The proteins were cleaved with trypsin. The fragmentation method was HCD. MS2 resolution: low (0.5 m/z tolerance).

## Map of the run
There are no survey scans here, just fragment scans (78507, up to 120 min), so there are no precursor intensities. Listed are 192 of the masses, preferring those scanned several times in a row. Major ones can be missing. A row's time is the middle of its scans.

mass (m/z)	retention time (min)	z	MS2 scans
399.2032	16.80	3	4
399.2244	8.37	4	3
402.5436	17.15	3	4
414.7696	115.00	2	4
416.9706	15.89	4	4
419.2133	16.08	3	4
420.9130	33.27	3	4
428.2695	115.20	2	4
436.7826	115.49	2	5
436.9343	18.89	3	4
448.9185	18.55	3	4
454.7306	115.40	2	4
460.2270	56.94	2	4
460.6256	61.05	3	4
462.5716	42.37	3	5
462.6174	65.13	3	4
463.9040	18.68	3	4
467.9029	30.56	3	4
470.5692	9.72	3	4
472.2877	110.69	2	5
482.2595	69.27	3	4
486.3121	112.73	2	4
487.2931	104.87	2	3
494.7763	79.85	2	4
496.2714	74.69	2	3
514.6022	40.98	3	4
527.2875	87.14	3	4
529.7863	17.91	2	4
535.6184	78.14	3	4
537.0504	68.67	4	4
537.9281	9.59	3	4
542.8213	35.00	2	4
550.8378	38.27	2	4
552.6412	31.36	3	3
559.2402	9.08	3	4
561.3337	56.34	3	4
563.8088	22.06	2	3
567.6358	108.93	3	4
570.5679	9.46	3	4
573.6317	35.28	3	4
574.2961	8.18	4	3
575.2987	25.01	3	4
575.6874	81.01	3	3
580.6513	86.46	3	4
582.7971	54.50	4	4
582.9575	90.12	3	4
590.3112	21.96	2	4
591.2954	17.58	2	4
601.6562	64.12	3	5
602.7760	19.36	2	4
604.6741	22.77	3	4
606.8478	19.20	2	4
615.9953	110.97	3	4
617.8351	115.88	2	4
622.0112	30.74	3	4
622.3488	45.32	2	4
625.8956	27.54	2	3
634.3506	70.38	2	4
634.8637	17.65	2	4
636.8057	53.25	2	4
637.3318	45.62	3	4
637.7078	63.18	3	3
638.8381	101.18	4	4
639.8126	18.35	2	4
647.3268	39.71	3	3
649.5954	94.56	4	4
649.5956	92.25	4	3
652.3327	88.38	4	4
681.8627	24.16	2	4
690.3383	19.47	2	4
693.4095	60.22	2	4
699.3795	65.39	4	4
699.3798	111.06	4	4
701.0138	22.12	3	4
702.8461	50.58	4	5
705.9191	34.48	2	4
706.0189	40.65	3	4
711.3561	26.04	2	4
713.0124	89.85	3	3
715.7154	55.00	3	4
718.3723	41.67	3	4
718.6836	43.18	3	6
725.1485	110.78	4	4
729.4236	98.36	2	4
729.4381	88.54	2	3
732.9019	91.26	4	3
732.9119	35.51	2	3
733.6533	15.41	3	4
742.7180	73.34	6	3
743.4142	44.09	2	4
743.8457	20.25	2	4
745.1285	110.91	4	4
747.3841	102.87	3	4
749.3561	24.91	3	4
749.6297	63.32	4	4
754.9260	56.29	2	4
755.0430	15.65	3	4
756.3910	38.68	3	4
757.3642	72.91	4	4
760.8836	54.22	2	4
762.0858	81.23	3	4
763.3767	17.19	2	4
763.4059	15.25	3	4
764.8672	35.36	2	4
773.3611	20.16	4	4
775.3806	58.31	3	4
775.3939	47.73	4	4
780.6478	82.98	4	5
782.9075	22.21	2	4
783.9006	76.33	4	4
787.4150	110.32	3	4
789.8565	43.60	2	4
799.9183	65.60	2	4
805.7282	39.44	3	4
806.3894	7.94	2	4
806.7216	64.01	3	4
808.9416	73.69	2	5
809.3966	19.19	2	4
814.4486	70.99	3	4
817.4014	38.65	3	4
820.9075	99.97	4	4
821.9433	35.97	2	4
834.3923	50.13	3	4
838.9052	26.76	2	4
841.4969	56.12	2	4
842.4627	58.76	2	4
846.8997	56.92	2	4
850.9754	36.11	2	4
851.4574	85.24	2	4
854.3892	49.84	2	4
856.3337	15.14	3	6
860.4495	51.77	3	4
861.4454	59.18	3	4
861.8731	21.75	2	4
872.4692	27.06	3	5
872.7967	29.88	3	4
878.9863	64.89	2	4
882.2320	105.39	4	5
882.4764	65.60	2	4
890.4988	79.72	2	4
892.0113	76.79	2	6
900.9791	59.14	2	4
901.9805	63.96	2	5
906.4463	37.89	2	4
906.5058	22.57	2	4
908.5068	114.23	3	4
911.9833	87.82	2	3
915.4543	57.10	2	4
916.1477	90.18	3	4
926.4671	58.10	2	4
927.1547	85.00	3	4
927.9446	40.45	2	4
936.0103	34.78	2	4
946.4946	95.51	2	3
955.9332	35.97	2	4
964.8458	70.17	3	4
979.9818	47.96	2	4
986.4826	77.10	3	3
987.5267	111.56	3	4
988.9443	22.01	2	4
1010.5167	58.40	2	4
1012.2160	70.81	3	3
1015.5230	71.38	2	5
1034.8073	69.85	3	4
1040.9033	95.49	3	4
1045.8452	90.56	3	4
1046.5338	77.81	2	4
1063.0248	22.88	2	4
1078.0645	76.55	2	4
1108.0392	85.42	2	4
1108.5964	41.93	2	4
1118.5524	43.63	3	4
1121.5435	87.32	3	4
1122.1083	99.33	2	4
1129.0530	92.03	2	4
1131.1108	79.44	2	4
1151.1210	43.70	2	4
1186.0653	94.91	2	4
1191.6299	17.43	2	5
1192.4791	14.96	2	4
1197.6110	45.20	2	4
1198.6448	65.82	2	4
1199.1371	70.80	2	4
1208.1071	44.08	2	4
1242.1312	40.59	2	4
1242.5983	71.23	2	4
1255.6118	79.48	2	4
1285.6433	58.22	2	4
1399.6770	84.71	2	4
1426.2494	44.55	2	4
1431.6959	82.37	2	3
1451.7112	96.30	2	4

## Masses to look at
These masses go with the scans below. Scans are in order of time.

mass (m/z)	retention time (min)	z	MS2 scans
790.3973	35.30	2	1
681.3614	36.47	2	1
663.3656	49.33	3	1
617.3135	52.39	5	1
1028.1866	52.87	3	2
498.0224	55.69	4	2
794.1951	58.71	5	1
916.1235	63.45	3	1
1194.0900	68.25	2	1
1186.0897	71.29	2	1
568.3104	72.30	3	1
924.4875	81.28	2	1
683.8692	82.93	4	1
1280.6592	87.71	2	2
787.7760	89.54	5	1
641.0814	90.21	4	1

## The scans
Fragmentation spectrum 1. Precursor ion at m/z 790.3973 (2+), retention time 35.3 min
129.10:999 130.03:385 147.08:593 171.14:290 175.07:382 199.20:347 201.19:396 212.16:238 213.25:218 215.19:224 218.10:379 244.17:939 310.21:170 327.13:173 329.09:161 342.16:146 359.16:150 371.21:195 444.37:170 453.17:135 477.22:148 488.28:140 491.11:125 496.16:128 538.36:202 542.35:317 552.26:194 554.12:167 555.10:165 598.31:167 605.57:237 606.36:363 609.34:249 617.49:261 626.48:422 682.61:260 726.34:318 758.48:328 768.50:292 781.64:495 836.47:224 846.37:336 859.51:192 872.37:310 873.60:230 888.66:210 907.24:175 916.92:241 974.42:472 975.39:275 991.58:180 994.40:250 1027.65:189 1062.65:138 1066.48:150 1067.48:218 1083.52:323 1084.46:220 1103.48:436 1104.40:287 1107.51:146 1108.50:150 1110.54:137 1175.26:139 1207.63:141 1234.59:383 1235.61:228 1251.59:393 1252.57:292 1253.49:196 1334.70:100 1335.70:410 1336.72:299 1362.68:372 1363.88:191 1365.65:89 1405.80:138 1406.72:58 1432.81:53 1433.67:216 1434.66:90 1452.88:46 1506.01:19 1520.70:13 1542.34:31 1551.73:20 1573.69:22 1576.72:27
Explained peaks:
y1	147.08
y2	218.10
y4	477.22
y5	606.36
y11	1365.65
b2	215.19
b3	371.21
b7	859.51
b8	974.42
b9	1103.48
b9(2+)	552.26
b10	1234.59
b11	1362.68
b12	1433.67
y1-H2O	129.10
y3-NH3	329.09
prec-H2O(2+)	781.64
b8+i	975.39
b9+i	1104.40
b10+i	1235.61
b11+i	1363.88
b12+i	1434.66
Best hit: TLRNFINDEMQAK (99%)

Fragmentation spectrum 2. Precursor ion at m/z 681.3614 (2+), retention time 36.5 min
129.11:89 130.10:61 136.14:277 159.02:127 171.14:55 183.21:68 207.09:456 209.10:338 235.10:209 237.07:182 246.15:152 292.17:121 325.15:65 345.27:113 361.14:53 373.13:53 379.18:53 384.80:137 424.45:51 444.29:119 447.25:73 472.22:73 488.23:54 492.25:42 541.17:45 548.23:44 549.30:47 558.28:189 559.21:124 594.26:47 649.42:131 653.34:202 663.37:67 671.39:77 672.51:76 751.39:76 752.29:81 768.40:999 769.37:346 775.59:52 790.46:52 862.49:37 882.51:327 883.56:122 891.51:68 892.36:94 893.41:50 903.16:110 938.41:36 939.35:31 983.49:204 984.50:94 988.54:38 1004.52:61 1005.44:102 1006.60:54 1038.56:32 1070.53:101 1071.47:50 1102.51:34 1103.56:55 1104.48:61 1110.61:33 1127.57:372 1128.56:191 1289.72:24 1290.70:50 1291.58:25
Explained peaks:
y2	246.15
y3	345.27
y4	444.29
y5	558.28
y6	671.39
y7	768.40
y7(2+)	384.80
y8	882.51
y9	983.49
y9(2+)	492.25
y10	1070.53
y11	1127.57
y12	1290.70
b2	235.10
b3	292.17
b4	379.18
b6	594.26
y7-NH3	751.39
y11-NH3	1110.61
b4-H2O	361.14
a2	207.09
a7	663.37
Imm-Y	136.14
y7+i	769.37
y8+i	883.56
y9+i	984.50
y10+i	1071.47
y11+i	1128.56
y12+i	1291.58
Best hit: AYGSTNPINVVRA (99%)

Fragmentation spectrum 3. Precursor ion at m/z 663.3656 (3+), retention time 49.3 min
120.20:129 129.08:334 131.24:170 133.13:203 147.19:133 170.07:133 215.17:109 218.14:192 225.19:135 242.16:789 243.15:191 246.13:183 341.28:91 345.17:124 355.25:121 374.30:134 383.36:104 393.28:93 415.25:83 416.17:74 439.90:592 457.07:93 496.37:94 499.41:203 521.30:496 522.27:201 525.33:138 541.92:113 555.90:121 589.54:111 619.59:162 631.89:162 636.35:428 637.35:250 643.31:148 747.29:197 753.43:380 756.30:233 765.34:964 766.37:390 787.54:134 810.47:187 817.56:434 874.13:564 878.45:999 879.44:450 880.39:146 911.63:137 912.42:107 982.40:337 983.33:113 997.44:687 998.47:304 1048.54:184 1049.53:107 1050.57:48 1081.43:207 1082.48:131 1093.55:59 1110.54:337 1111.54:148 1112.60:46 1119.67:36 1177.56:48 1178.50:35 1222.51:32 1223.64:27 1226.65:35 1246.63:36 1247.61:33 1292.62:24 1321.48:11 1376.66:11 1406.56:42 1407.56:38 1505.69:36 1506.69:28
Explained peaks:
y1	147.19
y4	521.30
y5	636.35
y6	765.34
y6(2+)	383.36
y7	878.45
y7(2+)	439.90
y8(2+)	496.37
y9	1048.54
y10	1177.56
y10(2+)	589.54
y10(3+)	393.28
y11	1292.62
y12	1406.56
y13	1505.69
y13(2+)	753.43
y14(2+)	817.56
y15(2+)	874.13
b2	242.16
b3	355.25
b9	997.44
b9(2+)	499.41
b10	1110.54
b10(2+)	555.90
y1-H2O	129.08
y6-H2O	747.29
b2-NH3	225.19
b10-NH3	1093.55
Imm-F	120.20
y4+i	522.27
y6+i	766.37
y7+i	879.44
b9+i	998.47
y9+i	1049.53
b10+i	1111.54
y10+i	1178.50
y12+i	1407.56
y13+i	1506.69
Best hit: LQIKVNDEGIIEDARFK (99%)

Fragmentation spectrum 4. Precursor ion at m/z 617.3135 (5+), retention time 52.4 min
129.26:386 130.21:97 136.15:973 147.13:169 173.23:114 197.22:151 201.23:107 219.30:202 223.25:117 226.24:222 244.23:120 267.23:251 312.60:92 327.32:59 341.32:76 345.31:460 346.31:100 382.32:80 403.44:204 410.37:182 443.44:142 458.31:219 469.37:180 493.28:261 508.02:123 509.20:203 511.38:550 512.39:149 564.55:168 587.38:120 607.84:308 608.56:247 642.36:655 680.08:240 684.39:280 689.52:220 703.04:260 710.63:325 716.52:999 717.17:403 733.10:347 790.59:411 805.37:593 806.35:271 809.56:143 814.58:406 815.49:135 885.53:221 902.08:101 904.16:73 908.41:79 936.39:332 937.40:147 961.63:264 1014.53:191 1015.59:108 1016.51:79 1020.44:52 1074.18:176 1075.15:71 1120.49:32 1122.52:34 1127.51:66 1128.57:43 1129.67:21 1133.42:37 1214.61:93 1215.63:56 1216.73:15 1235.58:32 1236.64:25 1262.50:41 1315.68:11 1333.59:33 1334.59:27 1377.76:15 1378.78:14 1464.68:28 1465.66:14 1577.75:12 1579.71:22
Explained peaks:
y1	147.13
y3	345.31
y3(2+)	173.23
y4	458.31
y5	587.38
y7	814.58
y8	885.53
y8(2+)	443.44
y9	1014.53
y9(2+)	508.02
y10	1127.51
y10(2+)	564.55
y11	1214.61
y11(2+)	607.84
y12	1377.76
y12(2+)	689.52
y13	1464.68
y13(2+)	733.10
y14	1579.71
y14(2+)	790.59
y16(2+)	904.16
y17(2+)	961.63
y19(2+)	1074.18
y19(3+)	716.52
b4	410.37
b5	511.38
b6	642.36
b7	805.37
b7(2+)	403.44
b8	936.39
b12(2+)	703.04
y1-H2O	129.26
y3-H2O	327.32
b2-NH3	197.22
b5-H2O	493.28
a4	382.32
a8	908.41
y18(3+) or b18-H2O(3+)	684.39
Imm-Y	136.15
b5+i	512.39
b7+i	806.35
y7+i	815.49
b8+i	937.40
y9+i	1015.59
y10+i	1128.57
y11+i	1215.63
y12+i	1378.78
y13+i	1465.66
Best hit: GRPVTMYMPKDQVDSYSLEAK[Formyl]AELPTK (25%)

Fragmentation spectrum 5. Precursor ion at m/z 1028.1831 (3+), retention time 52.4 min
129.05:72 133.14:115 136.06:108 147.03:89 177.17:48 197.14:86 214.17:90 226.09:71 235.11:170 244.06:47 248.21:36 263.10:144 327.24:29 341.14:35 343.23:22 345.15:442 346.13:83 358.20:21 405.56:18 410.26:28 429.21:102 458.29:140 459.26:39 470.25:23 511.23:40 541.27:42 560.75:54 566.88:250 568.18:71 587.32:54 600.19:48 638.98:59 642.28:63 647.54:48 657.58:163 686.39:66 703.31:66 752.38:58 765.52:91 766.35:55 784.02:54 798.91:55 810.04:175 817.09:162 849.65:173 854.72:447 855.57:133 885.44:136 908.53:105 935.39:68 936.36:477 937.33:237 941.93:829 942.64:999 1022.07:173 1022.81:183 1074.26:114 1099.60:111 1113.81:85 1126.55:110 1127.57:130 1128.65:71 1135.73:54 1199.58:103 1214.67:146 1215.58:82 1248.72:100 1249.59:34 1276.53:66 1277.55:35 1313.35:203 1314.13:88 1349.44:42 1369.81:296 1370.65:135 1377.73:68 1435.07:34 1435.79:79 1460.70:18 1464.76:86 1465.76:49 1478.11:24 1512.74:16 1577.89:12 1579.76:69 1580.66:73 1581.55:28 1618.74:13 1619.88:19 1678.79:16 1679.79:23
Explained peaks: nothing assigned
Best hit: none found

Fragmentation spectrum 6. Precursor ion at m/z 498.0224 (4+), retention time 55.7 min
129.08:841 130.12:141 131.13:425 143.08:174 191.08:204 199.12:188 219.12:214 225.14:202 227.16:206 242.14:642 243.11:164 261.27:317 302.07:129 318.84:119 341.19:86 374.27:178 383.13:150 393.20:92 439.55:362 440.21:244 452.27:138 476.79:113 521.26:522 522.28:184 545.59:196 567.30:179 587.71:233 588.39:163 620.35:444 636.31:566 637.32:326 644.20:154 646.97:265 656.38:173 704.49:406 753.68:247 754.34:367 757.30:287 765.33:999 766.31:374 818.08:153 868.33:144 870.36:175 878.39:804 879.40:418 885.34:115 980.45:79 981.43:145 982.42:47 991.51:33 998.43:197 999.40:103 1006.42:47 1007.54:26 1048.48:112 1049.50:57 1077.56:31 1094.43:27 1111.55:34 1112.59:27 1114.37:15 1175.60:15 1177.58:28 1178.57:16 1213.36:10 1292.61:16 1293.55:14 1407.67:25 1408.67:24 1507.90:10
Compared with scan 3, this peptide measures about 0.99 Da heavier. The peaks in common include that scan's y6, y6(2+), y7, y7(2+), y9, y10, y10(3+) and y11.
Explained peaks:
y4	521.26
y4(2+)	261.27
y5	636.31
y5(2+)	318.84
y6	765.33
y6(2+)	383.13
y7	878.39
y7(2+)	439.55
y8	991.51
y9	1048.48
y10	1177.58
y10(3+)	393.20
y11	1292.61
y11(2+)	646.97
y12	1407.67
y12(2+)	704.49
y13(2+)	754.34
y14(2+)	818.08
y14(3+)	545.59
b2	242.14
b9	998.43
b10	1111.55
y1-H2O	129.08
b2-NH3	225.14
b9-H2O	980.45
b9-NH3	981.43
b10-NH3	1094.43
y4+i	522.28
y6+i	766.31
y7+i	879.40
b9-NH3+i	982.42
b9+i	999.40
y9+i	1049.50
b10+i	1112.59
y10+i	1178.57
y11+i	1293.55
y12+i	1408.67
Best hit: LQIKVN[Deamidated]DEGIIEDARFK (95%)

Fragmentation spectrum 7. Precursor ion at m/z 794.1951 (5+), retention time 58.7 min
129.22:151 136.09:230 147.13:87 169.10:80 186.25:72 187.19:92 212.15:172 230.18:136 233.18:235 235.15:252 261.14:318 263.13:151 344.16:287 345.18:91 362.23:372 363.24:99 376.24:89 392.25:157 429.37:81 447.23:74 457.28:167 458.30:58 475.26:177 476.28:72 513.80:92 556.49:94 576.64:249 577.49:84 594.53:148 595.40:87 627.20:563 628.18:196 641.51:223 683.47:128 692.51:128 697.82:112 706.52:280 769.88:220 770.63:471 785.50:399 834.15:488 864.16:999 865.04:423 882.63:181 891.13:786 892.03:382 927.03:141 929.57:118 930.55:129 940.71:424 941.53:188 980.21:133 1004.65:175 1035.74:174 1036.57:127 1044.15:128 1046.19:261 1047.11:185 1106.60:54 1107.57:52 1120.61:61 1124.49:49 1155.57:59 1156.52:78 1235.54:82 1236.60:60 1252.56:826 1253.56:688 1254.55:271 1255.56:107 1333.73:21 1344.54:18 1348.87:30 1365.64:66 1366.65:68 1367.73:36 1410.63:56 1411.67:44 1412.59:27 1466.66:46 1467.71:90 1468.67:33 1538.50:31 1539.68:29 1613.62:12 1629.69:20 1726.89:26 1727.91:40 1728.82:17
Explained peaks:
y1	147.13
y2	261.14
y3	376.24
y10	1155.57
y11	1252.56
y11(2+)	627.20
y12	1365.64
y12(2+)	683.47
y13	1466.66
y14	1629.69
y15	1726.89
y15(2+)	864.16
y16(2+)	929.57
y17(2+)	980.21
y18(2+)	1044.15
b2	263.13
b3	392.25
b11(2+)	641.51
b12	1410.63
b13	1538.50
b13(2+)	769.88
b15(2+)	891.13
b16(2+)	940.71
b17(2+)	1004.65
b19(2+)	1120.61
b18-H2O(2+)	1046.19
a2	235.15
a10	1124.49
b14(2+) or b21(3+)	834.15
y11-NH3 or y32(3+)	1235.54
Imm-Y	136.09
y11+i	1253.56
y12+i	1366.65
b12+i	1411.67
b13+i	1539.68
Best hit: YVEVHRPLSAEEQQNVQTMPYTLPAGFTQFKDNK at M+1 (80%)

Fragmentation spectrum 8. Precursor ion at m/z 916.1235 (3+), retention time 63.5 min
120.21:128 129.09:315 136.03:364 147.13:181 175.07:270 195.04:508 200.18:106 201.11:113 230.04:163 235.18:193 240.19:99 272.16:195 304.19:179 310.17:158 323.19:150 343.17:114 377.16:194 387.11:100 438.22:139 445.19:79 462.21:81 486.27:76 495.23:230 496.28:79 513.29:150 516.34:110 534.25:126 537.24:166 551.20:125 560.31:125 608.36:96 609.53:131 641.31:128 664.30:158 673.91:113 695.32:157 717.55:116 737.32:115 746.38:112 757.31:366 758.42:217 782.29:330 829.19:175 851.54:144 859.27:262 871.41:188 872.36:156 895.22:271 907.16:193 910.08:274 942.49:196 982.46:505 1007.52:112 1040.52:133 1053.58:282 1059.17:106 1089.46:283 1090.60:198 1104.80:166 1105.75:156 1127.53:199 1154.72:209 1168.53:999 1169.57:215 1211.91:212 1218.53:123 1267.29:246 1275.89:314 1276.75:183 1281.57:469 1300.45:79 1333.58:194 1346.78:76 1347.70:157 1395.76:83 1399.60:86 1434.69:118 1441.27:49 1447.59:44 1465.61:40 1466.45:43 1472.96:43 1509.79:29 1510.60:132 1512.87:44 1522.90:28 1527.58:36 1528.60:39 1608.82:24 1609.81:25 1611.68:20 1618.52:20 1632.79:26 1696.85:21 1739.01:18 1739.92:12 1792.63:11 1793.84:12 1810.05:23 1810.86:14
Explained peaks:
y1	175.07
y5	513.29
y7	757.31
y8	871.41
y9	942.49
y10	1089.46
y11(2+)	609.53
y12	1346.78
y12(2+)	673.91
y14	1608.82
y19(2+)	1040.52
y20(2+)	1104.80
y22(2+)	1211.91
y23(2+)	1275.89
b2	195.04
b3	323.19
b4	438.22
b5	537.24
b7	737.32
b10	1007.52
b14	1527.58
y5-H2O	495.23
b12-H2O	1281.57
b12-H2O(2+)	641.31
b14-NH3	1510.60
Imm-Y	136.03
y7+i	758.42
y10+i	1090.60
b14+i	1528.60
y14+i	1609.81
Best hit: GHQDVEAAQAEYVEKFANPFPAAVR at M+2 (85%); else GHQDVEAAQ[Deamidated]AEYVEKFANPFPAAVR at M+1 (10%)
Deamidation and a 13C precursor both add about 1 Da.

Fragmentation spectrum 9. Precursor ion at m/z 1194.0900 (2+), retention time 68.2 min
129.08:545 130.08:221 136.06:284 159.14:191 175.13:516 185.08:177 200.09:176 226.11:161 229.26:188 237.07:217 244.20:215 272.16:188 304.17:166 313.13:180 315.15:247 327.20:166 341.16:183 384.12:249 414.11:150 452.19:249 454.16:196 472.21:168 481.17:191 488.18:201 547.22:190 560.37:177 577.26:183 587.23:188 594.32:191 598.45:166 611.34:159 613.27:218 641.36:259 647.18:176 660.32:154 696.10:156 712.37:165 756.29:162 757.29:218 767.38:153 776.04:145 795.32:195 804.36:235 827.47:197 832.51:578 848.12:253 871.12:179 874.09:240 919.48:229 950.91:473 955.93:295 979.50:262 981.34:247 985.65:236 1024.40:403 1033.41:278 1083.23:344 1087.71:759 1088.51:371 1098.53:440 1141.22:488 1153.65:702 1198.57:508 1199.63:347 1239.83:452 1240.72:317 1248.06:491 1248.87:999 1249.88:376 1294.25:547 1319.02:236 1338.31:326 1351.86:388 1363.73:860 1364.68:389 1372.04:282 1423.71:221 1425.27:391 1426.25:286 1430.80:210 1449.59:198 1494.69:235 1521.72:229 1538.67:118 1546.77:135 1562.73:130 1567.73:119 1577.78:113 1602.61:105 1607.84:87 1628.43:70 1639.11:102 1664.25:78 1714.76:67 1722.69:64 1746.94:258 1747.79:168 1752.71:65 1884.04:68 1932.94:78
Explained peaks:
y1	175.13
y2	304.17
y6	757.29
y8	985.65
y10	1153.65
y12	1363.73
y14	1521.72
y16	1746.94
y16(2+)	874.09
b10	1024.40
a6	613.27
b6 or y5-NH3	641.36
Imm-Y	136.06
y12+i	1364.68
y16+i	1747.79
Best hit: M[Oxidation]DASGYPQSAPLPANNVLQIER (90%)

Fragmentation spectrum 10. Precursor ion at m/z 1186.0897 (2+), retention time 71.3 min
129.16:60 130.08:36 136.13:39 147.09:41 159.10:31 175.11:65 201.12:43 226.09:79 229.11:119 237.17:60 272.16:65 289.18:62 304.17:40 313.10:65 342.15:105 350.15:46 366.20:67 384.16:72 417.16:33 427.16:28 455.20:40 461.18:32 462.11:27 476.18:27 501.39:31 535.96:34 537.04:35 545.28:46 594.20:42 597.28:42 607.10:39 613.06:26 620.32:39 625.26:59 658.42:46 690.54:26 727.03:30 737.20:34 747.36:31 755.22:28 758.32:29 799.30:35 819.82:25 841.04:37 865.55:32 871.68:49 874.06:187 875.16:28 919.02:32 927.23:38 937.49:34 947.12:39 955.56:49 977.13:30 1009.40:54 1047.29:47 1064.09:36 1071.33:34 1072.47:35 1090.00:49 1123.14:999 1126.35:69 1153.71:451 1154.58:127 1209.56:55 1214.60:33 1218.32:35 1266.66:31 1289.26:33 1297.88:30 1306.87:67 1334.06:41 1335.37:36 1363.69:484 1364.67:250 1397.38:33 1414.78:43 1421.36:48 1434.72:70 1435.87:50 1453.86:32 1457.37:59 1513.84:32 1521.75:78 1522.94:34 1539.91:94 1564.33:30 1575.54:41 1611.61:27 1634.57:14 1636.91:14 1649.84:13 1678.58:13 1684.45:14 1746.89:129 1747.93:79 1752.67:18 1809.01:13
Against scan 9, this peptide measures about 16.00 Da lighter. Shared peaks include scan 9's y1, y2, y10, y12, y14, y16 and y16(2+).
Explained peaks:
y1	175.11
y2	304.17
y3	417.16
y4	545.28
y5	658.42
y10	1153.71
y11	1266.66
y12	1363.69
y13	1434.72
y14	1521.75
y15	1649.84
y16	1746.89
y16(2+)	874.06
y17(2+)	955.56
b5	462.11
b6	625.26
b2-H2O	229.11
b6-H2O	607.10
Imm-Y	136.13
y10+i	1154.58
y12+i	1364.67
y13+i	1435.87
y14+i	1522.94
y16+i	1747.93
Best hit: MDASGYPQSAPLPANNVLQIER (99%)

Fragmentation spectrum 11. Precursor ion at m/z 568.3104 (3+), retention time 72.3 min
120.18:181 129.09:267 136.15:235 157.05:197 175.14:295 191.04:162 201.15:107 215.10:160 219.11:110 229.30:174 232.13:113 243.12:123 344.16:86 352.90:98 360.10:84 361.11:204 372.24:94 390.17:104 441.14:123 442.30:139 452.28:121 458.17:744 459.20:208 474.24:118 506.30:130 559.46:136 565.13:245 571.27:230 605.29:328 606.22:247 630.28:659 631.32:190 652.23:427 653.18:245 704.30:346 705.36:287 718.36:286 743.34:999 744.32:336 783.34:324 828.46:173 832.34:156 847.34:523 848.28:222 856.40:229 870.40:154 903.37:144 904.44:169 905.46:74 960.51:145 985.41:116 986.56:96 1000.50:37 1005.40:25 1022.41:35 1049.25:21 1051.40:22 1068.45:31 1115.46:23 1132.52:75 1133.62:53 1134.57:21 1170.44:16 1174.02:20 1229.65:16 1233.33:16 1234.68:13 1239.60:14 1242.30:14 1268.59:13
Explained peaks:
y1	175.14
y2	361.11
y3	458.17
y4	571.27
y5	718.36
y6	847.34
y7	960.51
b4	442.30
b6	630.28
b7	743.34
b7(2+)	372.24
b8	856.40
b9	985.41
b10	1132.52
y1-H2O	157.05
y2-NH3	344.16
y3-NH3	441.14
b10-NH3	1115.46
a1	129.09
y3+i	459.20
b7+i	744.32
y6+i	848.28
b10+i	1133.62
Best hit: RLATMGLIEM[Oxidation]IPWR (99%)

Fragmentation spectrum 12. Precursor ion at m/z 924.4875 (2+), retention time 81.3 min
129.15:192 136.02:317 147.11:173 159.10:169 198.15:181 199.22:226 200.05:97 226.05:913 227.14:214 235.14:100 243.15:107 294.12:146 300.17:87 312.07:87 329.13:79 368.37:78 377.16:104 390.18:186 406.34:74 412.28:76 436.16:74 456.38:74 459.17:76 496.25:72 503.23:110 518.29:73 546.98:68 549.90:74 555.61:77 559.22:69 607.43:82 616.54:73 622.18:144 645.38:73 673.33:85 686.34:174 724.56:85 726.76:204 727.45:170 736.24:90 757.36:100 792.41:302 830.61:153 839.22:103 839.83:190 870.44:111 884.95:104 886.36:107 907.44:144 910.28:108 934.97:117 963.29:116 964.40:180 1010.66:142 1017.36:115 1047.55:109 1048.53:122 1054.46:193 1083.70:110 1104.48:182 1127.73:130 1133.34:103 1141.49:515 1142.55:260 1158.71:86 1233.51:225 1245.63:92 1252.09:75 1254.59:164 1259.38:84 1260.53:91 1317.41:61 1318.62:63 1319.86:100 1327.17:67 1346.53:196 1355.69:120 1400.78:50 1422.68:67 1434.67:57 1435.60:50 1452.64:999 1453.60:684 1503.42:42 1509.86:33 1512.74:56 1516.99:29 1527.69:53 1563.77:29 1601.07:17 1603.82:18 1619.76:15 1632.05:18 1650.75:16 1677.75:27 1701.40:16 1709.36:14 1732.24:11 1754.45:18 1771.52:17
Explained peaks:
y4	459.17
y5	622.18
y7	792.41
y8	907.44
y9	1054.46
y10	1141.49
y11	1254.59
y12	1355.69
y13	1452.64
y13(2+)	726.76
y15	1677.75
y15(2+)	839.83
y13-H2O	1434.67
y14-NH3	1563.77
Imm-Y	136.02
y10+i	1142.55
y13+i	1453.60
Best hit: GLPQPTISFDGIYANVR (99%)

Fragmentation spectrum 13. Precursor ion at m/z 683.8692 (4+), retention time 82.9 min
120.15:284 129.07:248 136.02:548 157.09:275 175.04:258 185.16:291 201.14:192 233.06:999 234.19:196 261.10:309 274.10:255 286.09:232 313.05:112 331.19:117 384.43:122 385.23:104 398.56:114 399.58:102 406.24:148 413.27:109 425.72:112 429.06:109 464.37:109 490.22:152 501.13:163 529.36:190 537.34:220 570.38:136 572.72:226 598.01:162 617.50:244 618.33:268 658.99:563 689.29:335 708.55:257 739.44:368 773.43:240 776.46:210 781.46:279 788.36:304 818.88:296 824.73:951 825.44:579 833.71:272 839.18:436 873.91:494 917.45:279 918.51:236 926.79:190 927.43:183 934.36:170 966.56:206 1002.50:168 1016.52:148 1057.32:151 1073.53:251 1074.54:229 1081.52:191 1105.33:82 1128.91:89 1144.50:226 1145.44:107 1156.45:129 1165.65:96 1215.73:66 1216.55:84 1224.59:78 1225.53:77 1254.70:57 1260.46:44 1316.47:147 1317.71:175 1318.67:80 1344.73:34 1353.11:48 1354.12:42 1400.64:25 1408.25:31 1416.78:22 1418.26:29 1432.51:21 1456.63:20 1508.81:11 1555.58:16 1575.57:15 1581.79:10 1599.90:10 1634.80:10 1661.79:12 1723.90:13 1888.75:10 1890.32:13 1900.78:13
Explained peaks:
y1	175.04
y2	274.10
y4	490.22
y5	618.33
y6	689.29
y7	788.36
y8	917.45
y9	1016.52
y10	1073.53
y10(2+)	537.34
y11	1144.50
y11(2+)	572.72
y12	1215.73
y13(2+)	658.99
y14(2+)	708.55
y22(3+)	739.44
y25(3+)	824.73
y26(3+)	873.91
b2	261.10
b13	1317.71
b14	1416.78
b24(2+)	1165.65
y1-H2O	157.09
a2	233.06
Imm-F	120.15
y11+i	1145.44
b13+i	1318.67
Best hit: LFGSIGTRDIADAVTAAGVEVAKSEVR (99%)

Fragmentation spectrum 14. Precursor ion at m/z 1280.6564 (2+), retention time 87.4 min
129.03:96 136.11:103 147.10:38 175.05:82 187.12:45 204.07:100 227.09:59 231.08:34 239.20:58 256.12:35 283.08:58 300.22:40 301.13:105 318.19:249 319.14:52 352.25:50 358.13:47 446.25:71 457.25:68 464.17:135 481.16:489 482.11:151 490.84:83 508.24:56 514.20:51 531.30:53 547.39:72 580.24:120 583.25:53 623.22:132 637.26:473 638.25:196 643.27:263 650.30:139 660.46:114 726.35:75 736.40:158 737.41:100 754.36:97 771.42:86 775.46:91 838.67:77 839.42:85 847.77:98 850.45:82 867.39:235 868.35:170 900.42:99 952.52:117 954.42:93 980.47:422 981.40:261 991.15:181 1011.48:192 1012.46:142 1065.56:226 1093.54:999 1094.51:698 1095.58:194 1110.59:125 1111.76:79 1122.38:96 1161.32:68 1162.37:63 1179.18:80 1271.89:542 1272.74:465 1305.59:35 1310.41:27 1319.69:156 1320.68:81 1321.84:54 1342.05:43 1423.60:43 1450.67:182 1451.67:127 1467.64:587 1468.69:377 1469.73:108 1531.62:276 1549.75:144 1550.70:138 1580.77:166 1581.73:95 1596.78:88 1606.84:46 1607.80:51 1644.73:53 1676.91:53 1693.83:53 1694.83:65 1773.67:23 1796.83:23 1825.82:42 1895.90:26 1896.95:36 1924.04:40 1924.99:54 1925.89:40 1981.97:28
Explained peaks:
y1	147.10
y2	204.07
y3	318.19
y4	481.16
y5	580.24
y6	637.26
y9	954.42
y10	1011.48
y11	1110.59
y14	1467.64
y15	1580.77
b2	239.20
b3	352.25
b4	508.24
b5	623.22
b6	754.36
b8	980.47
b9	1093.54
b11	1319.69
b11(2+)	660.46
b12	1450.67
b13	1549.75
b13(2+)	775.46
b14	1606.84
b17	1924.04
b18(2+)	991.15
b21(2+)	1179.18
y1-H2O	129.03
y2-NH3	187.12
y3-H2O	300.22
y3-NH3	301.13
y4-NH3	464.17
a6	726.35
a7	839.42
a8	952.52
a9	1065.56
a16	1796.83
a17	1895.90
y7 or b6-H2O	736.40
b7-NH3 or y8-NH3	850.45
y8 or b7	867.39
prec-H2O(2+)	1271.89
Imm-Y	136.11
y4+i	482.11
y6+i	638.25
b8+i	981.40
y10+i	1012.46
b9+i	1094.51
y11+i	1111.76
b11+i	1320.68
b12+i	1451.67
y14+i	1468.69
b13+i	1550.70
y15+i	1581.73
b14+i	1607.80
b17+i	1924.99
Best hit: THLRDMIILPEMVGSMVGVYNGK (99%)

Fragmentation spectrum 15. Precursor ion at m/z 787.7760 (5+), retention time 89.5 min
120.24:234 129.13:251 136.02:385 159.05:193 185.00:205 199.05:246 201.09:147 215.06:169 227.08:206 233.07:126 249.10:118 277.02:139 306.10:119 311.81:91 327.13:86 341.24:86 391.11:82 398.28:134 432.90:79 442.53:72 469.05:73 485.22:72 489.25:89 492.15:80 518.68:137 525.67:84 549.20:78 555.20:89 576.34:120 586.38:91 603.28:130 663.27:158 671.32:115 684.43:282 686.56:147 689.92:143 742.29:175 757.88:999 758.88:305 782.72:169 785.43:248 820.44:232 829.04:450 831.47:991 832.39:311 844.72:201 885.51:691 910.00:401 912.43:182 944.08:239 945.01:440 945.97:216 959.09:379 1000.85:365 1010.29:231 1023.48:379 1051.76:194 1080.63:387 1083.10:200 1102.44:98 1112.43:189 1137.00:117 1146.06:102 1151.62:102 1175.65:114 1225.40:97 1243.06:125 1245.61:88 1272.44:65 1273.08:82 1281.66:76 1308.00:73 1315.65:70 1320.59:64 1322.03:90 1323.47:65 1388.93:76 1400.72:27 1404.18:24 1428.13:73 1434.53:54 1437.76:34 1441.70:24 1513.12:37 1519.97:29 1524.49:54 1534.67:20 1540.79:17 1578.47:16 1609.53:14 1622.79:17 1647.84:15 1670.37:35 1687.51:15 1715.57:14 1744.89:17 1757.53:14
Explained peaks:
y5	489.25
y10	1151.62
y12(2+)	684.43
y13(2+)	757.88
y14(2+)	831.47
y16(2+)	945.01
y18(2+)	1083.10
b8	912.43
b14(2+)	785.43
b15(2+)	829.04
b17(2+)	959.09
b18(2+)	1023.48
b19(2+)	1080.63
b20(2+)	1137.00
y2-NH3	215.06
b11-NH3	1281.66
y10(2+) or b10-H2O(2+)	576.34
b16(2+) or b23(3+)	885.51
Imm-Y	136.02
Best hit: M[Oxidation]MRPGEPPTREAAESLFENLFFSEDRYDLSAVGR at M+1 (35%)

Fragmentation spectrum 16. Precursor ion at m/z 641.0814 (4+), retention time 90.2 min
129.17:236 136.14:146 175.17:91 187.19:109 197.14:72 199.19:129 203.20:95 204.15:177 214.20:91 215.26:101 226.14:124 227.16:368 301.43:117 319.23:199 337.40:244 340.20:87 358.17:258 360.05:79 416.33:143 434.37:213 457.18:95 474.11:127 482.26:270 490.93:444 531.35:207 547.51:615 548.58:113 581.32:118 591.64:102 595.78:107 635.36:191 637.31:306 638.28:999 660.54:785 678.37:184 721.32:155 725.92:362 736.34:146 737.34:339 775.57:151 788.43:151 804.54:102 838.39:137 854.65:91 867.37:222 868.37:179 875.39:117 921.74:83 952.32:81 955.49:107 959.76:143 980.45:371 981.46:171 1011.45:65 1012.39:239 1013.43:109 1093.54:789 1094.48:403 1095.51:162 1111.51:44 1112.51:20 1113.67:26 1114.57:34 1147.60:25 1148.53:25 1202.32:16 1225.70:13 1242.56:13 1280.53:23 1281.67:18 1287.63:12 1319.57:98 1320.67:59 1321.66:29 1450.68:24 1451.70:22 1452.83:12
Relative to scan 14, this peptide measures about 1.00 Da heavier. Recurring here: scan 14's b8, b9, b11, b11(2+), b12, b13(2+) and y2.
Explained peaks:
y2	204.15
y3	319.23
y4	482.26
y5	581.32
y6	638.28
y7	737.34
y8	868.37
y9	955.49
y10	1012.39
y11	1111.51
y12	1242.56
b7	867.37
b7(2+)	434.37
b8	980.45
b8(2+)	490.93
b9	1093.54
b9(2+)	547.51
b10(2+)	595.78
b11	1319.57
b11(2+)	660.54
b12	1450.68
b12(2+)	725.92
b13(2+)	775.57
b6-H2O	736.34
b15-H2O(2+)	838.39
Imm-Y	136.14
b8+i	981.46
y10+i	1013.43
b9+i	1094.48
y11+i	1112.51
b11+i	1320.67
b12+i	1451.70
Best hit: THLRDMIILPEMVGSMVGVYN[Deamidated]GK (98%)

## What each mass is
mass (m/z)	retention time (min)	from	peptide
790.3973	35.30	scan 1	TLRNFINDEMQAK
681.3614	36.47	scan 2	AYGSTNPINVVRA
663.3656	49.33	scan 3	LQIKVNDEGIIEDARFK
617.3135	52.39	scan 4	GRPVTMYMPKDQVDSYSLEAK[Formyl]AELPTK (only a guess)
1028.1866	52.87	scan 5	not assigned
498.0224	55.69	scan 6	LQIKVN[Deamidated]DEGIIEDARFK
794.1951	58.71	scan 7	YVEVHRPLSAEEQQNVQTMPYTLPAGFTQFKDNK at M+1 (uncertain)
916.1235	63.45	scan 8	GHQDVEAAQAEYVEKFANPFPAAVR at M+2
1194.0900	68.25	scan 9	M[Oxidation]DASGYPQSAPLPANNVLQIER
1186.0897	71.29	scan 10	MDASGYPQSAPLPANNVLQIER
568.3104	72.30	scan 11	RLATMGLIEM[Oxidation]IPWR
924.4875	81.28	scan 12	GLPQPTISFDGIYANVR
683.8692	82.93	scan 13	LFGSIGTRDIADAVTAAGVEVAKSEVR
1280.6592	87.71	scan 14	THLRDMIILPEMVGSMVGVYNGK
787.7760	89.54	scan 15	M[Oxidation]MRPGEPPTREAAESLFENLFFSEDRYDLSAVGR at M+1 (only a guess)
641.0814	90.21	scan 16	THLRDMIILPEMVGSMVGVYN[Deamidated]GK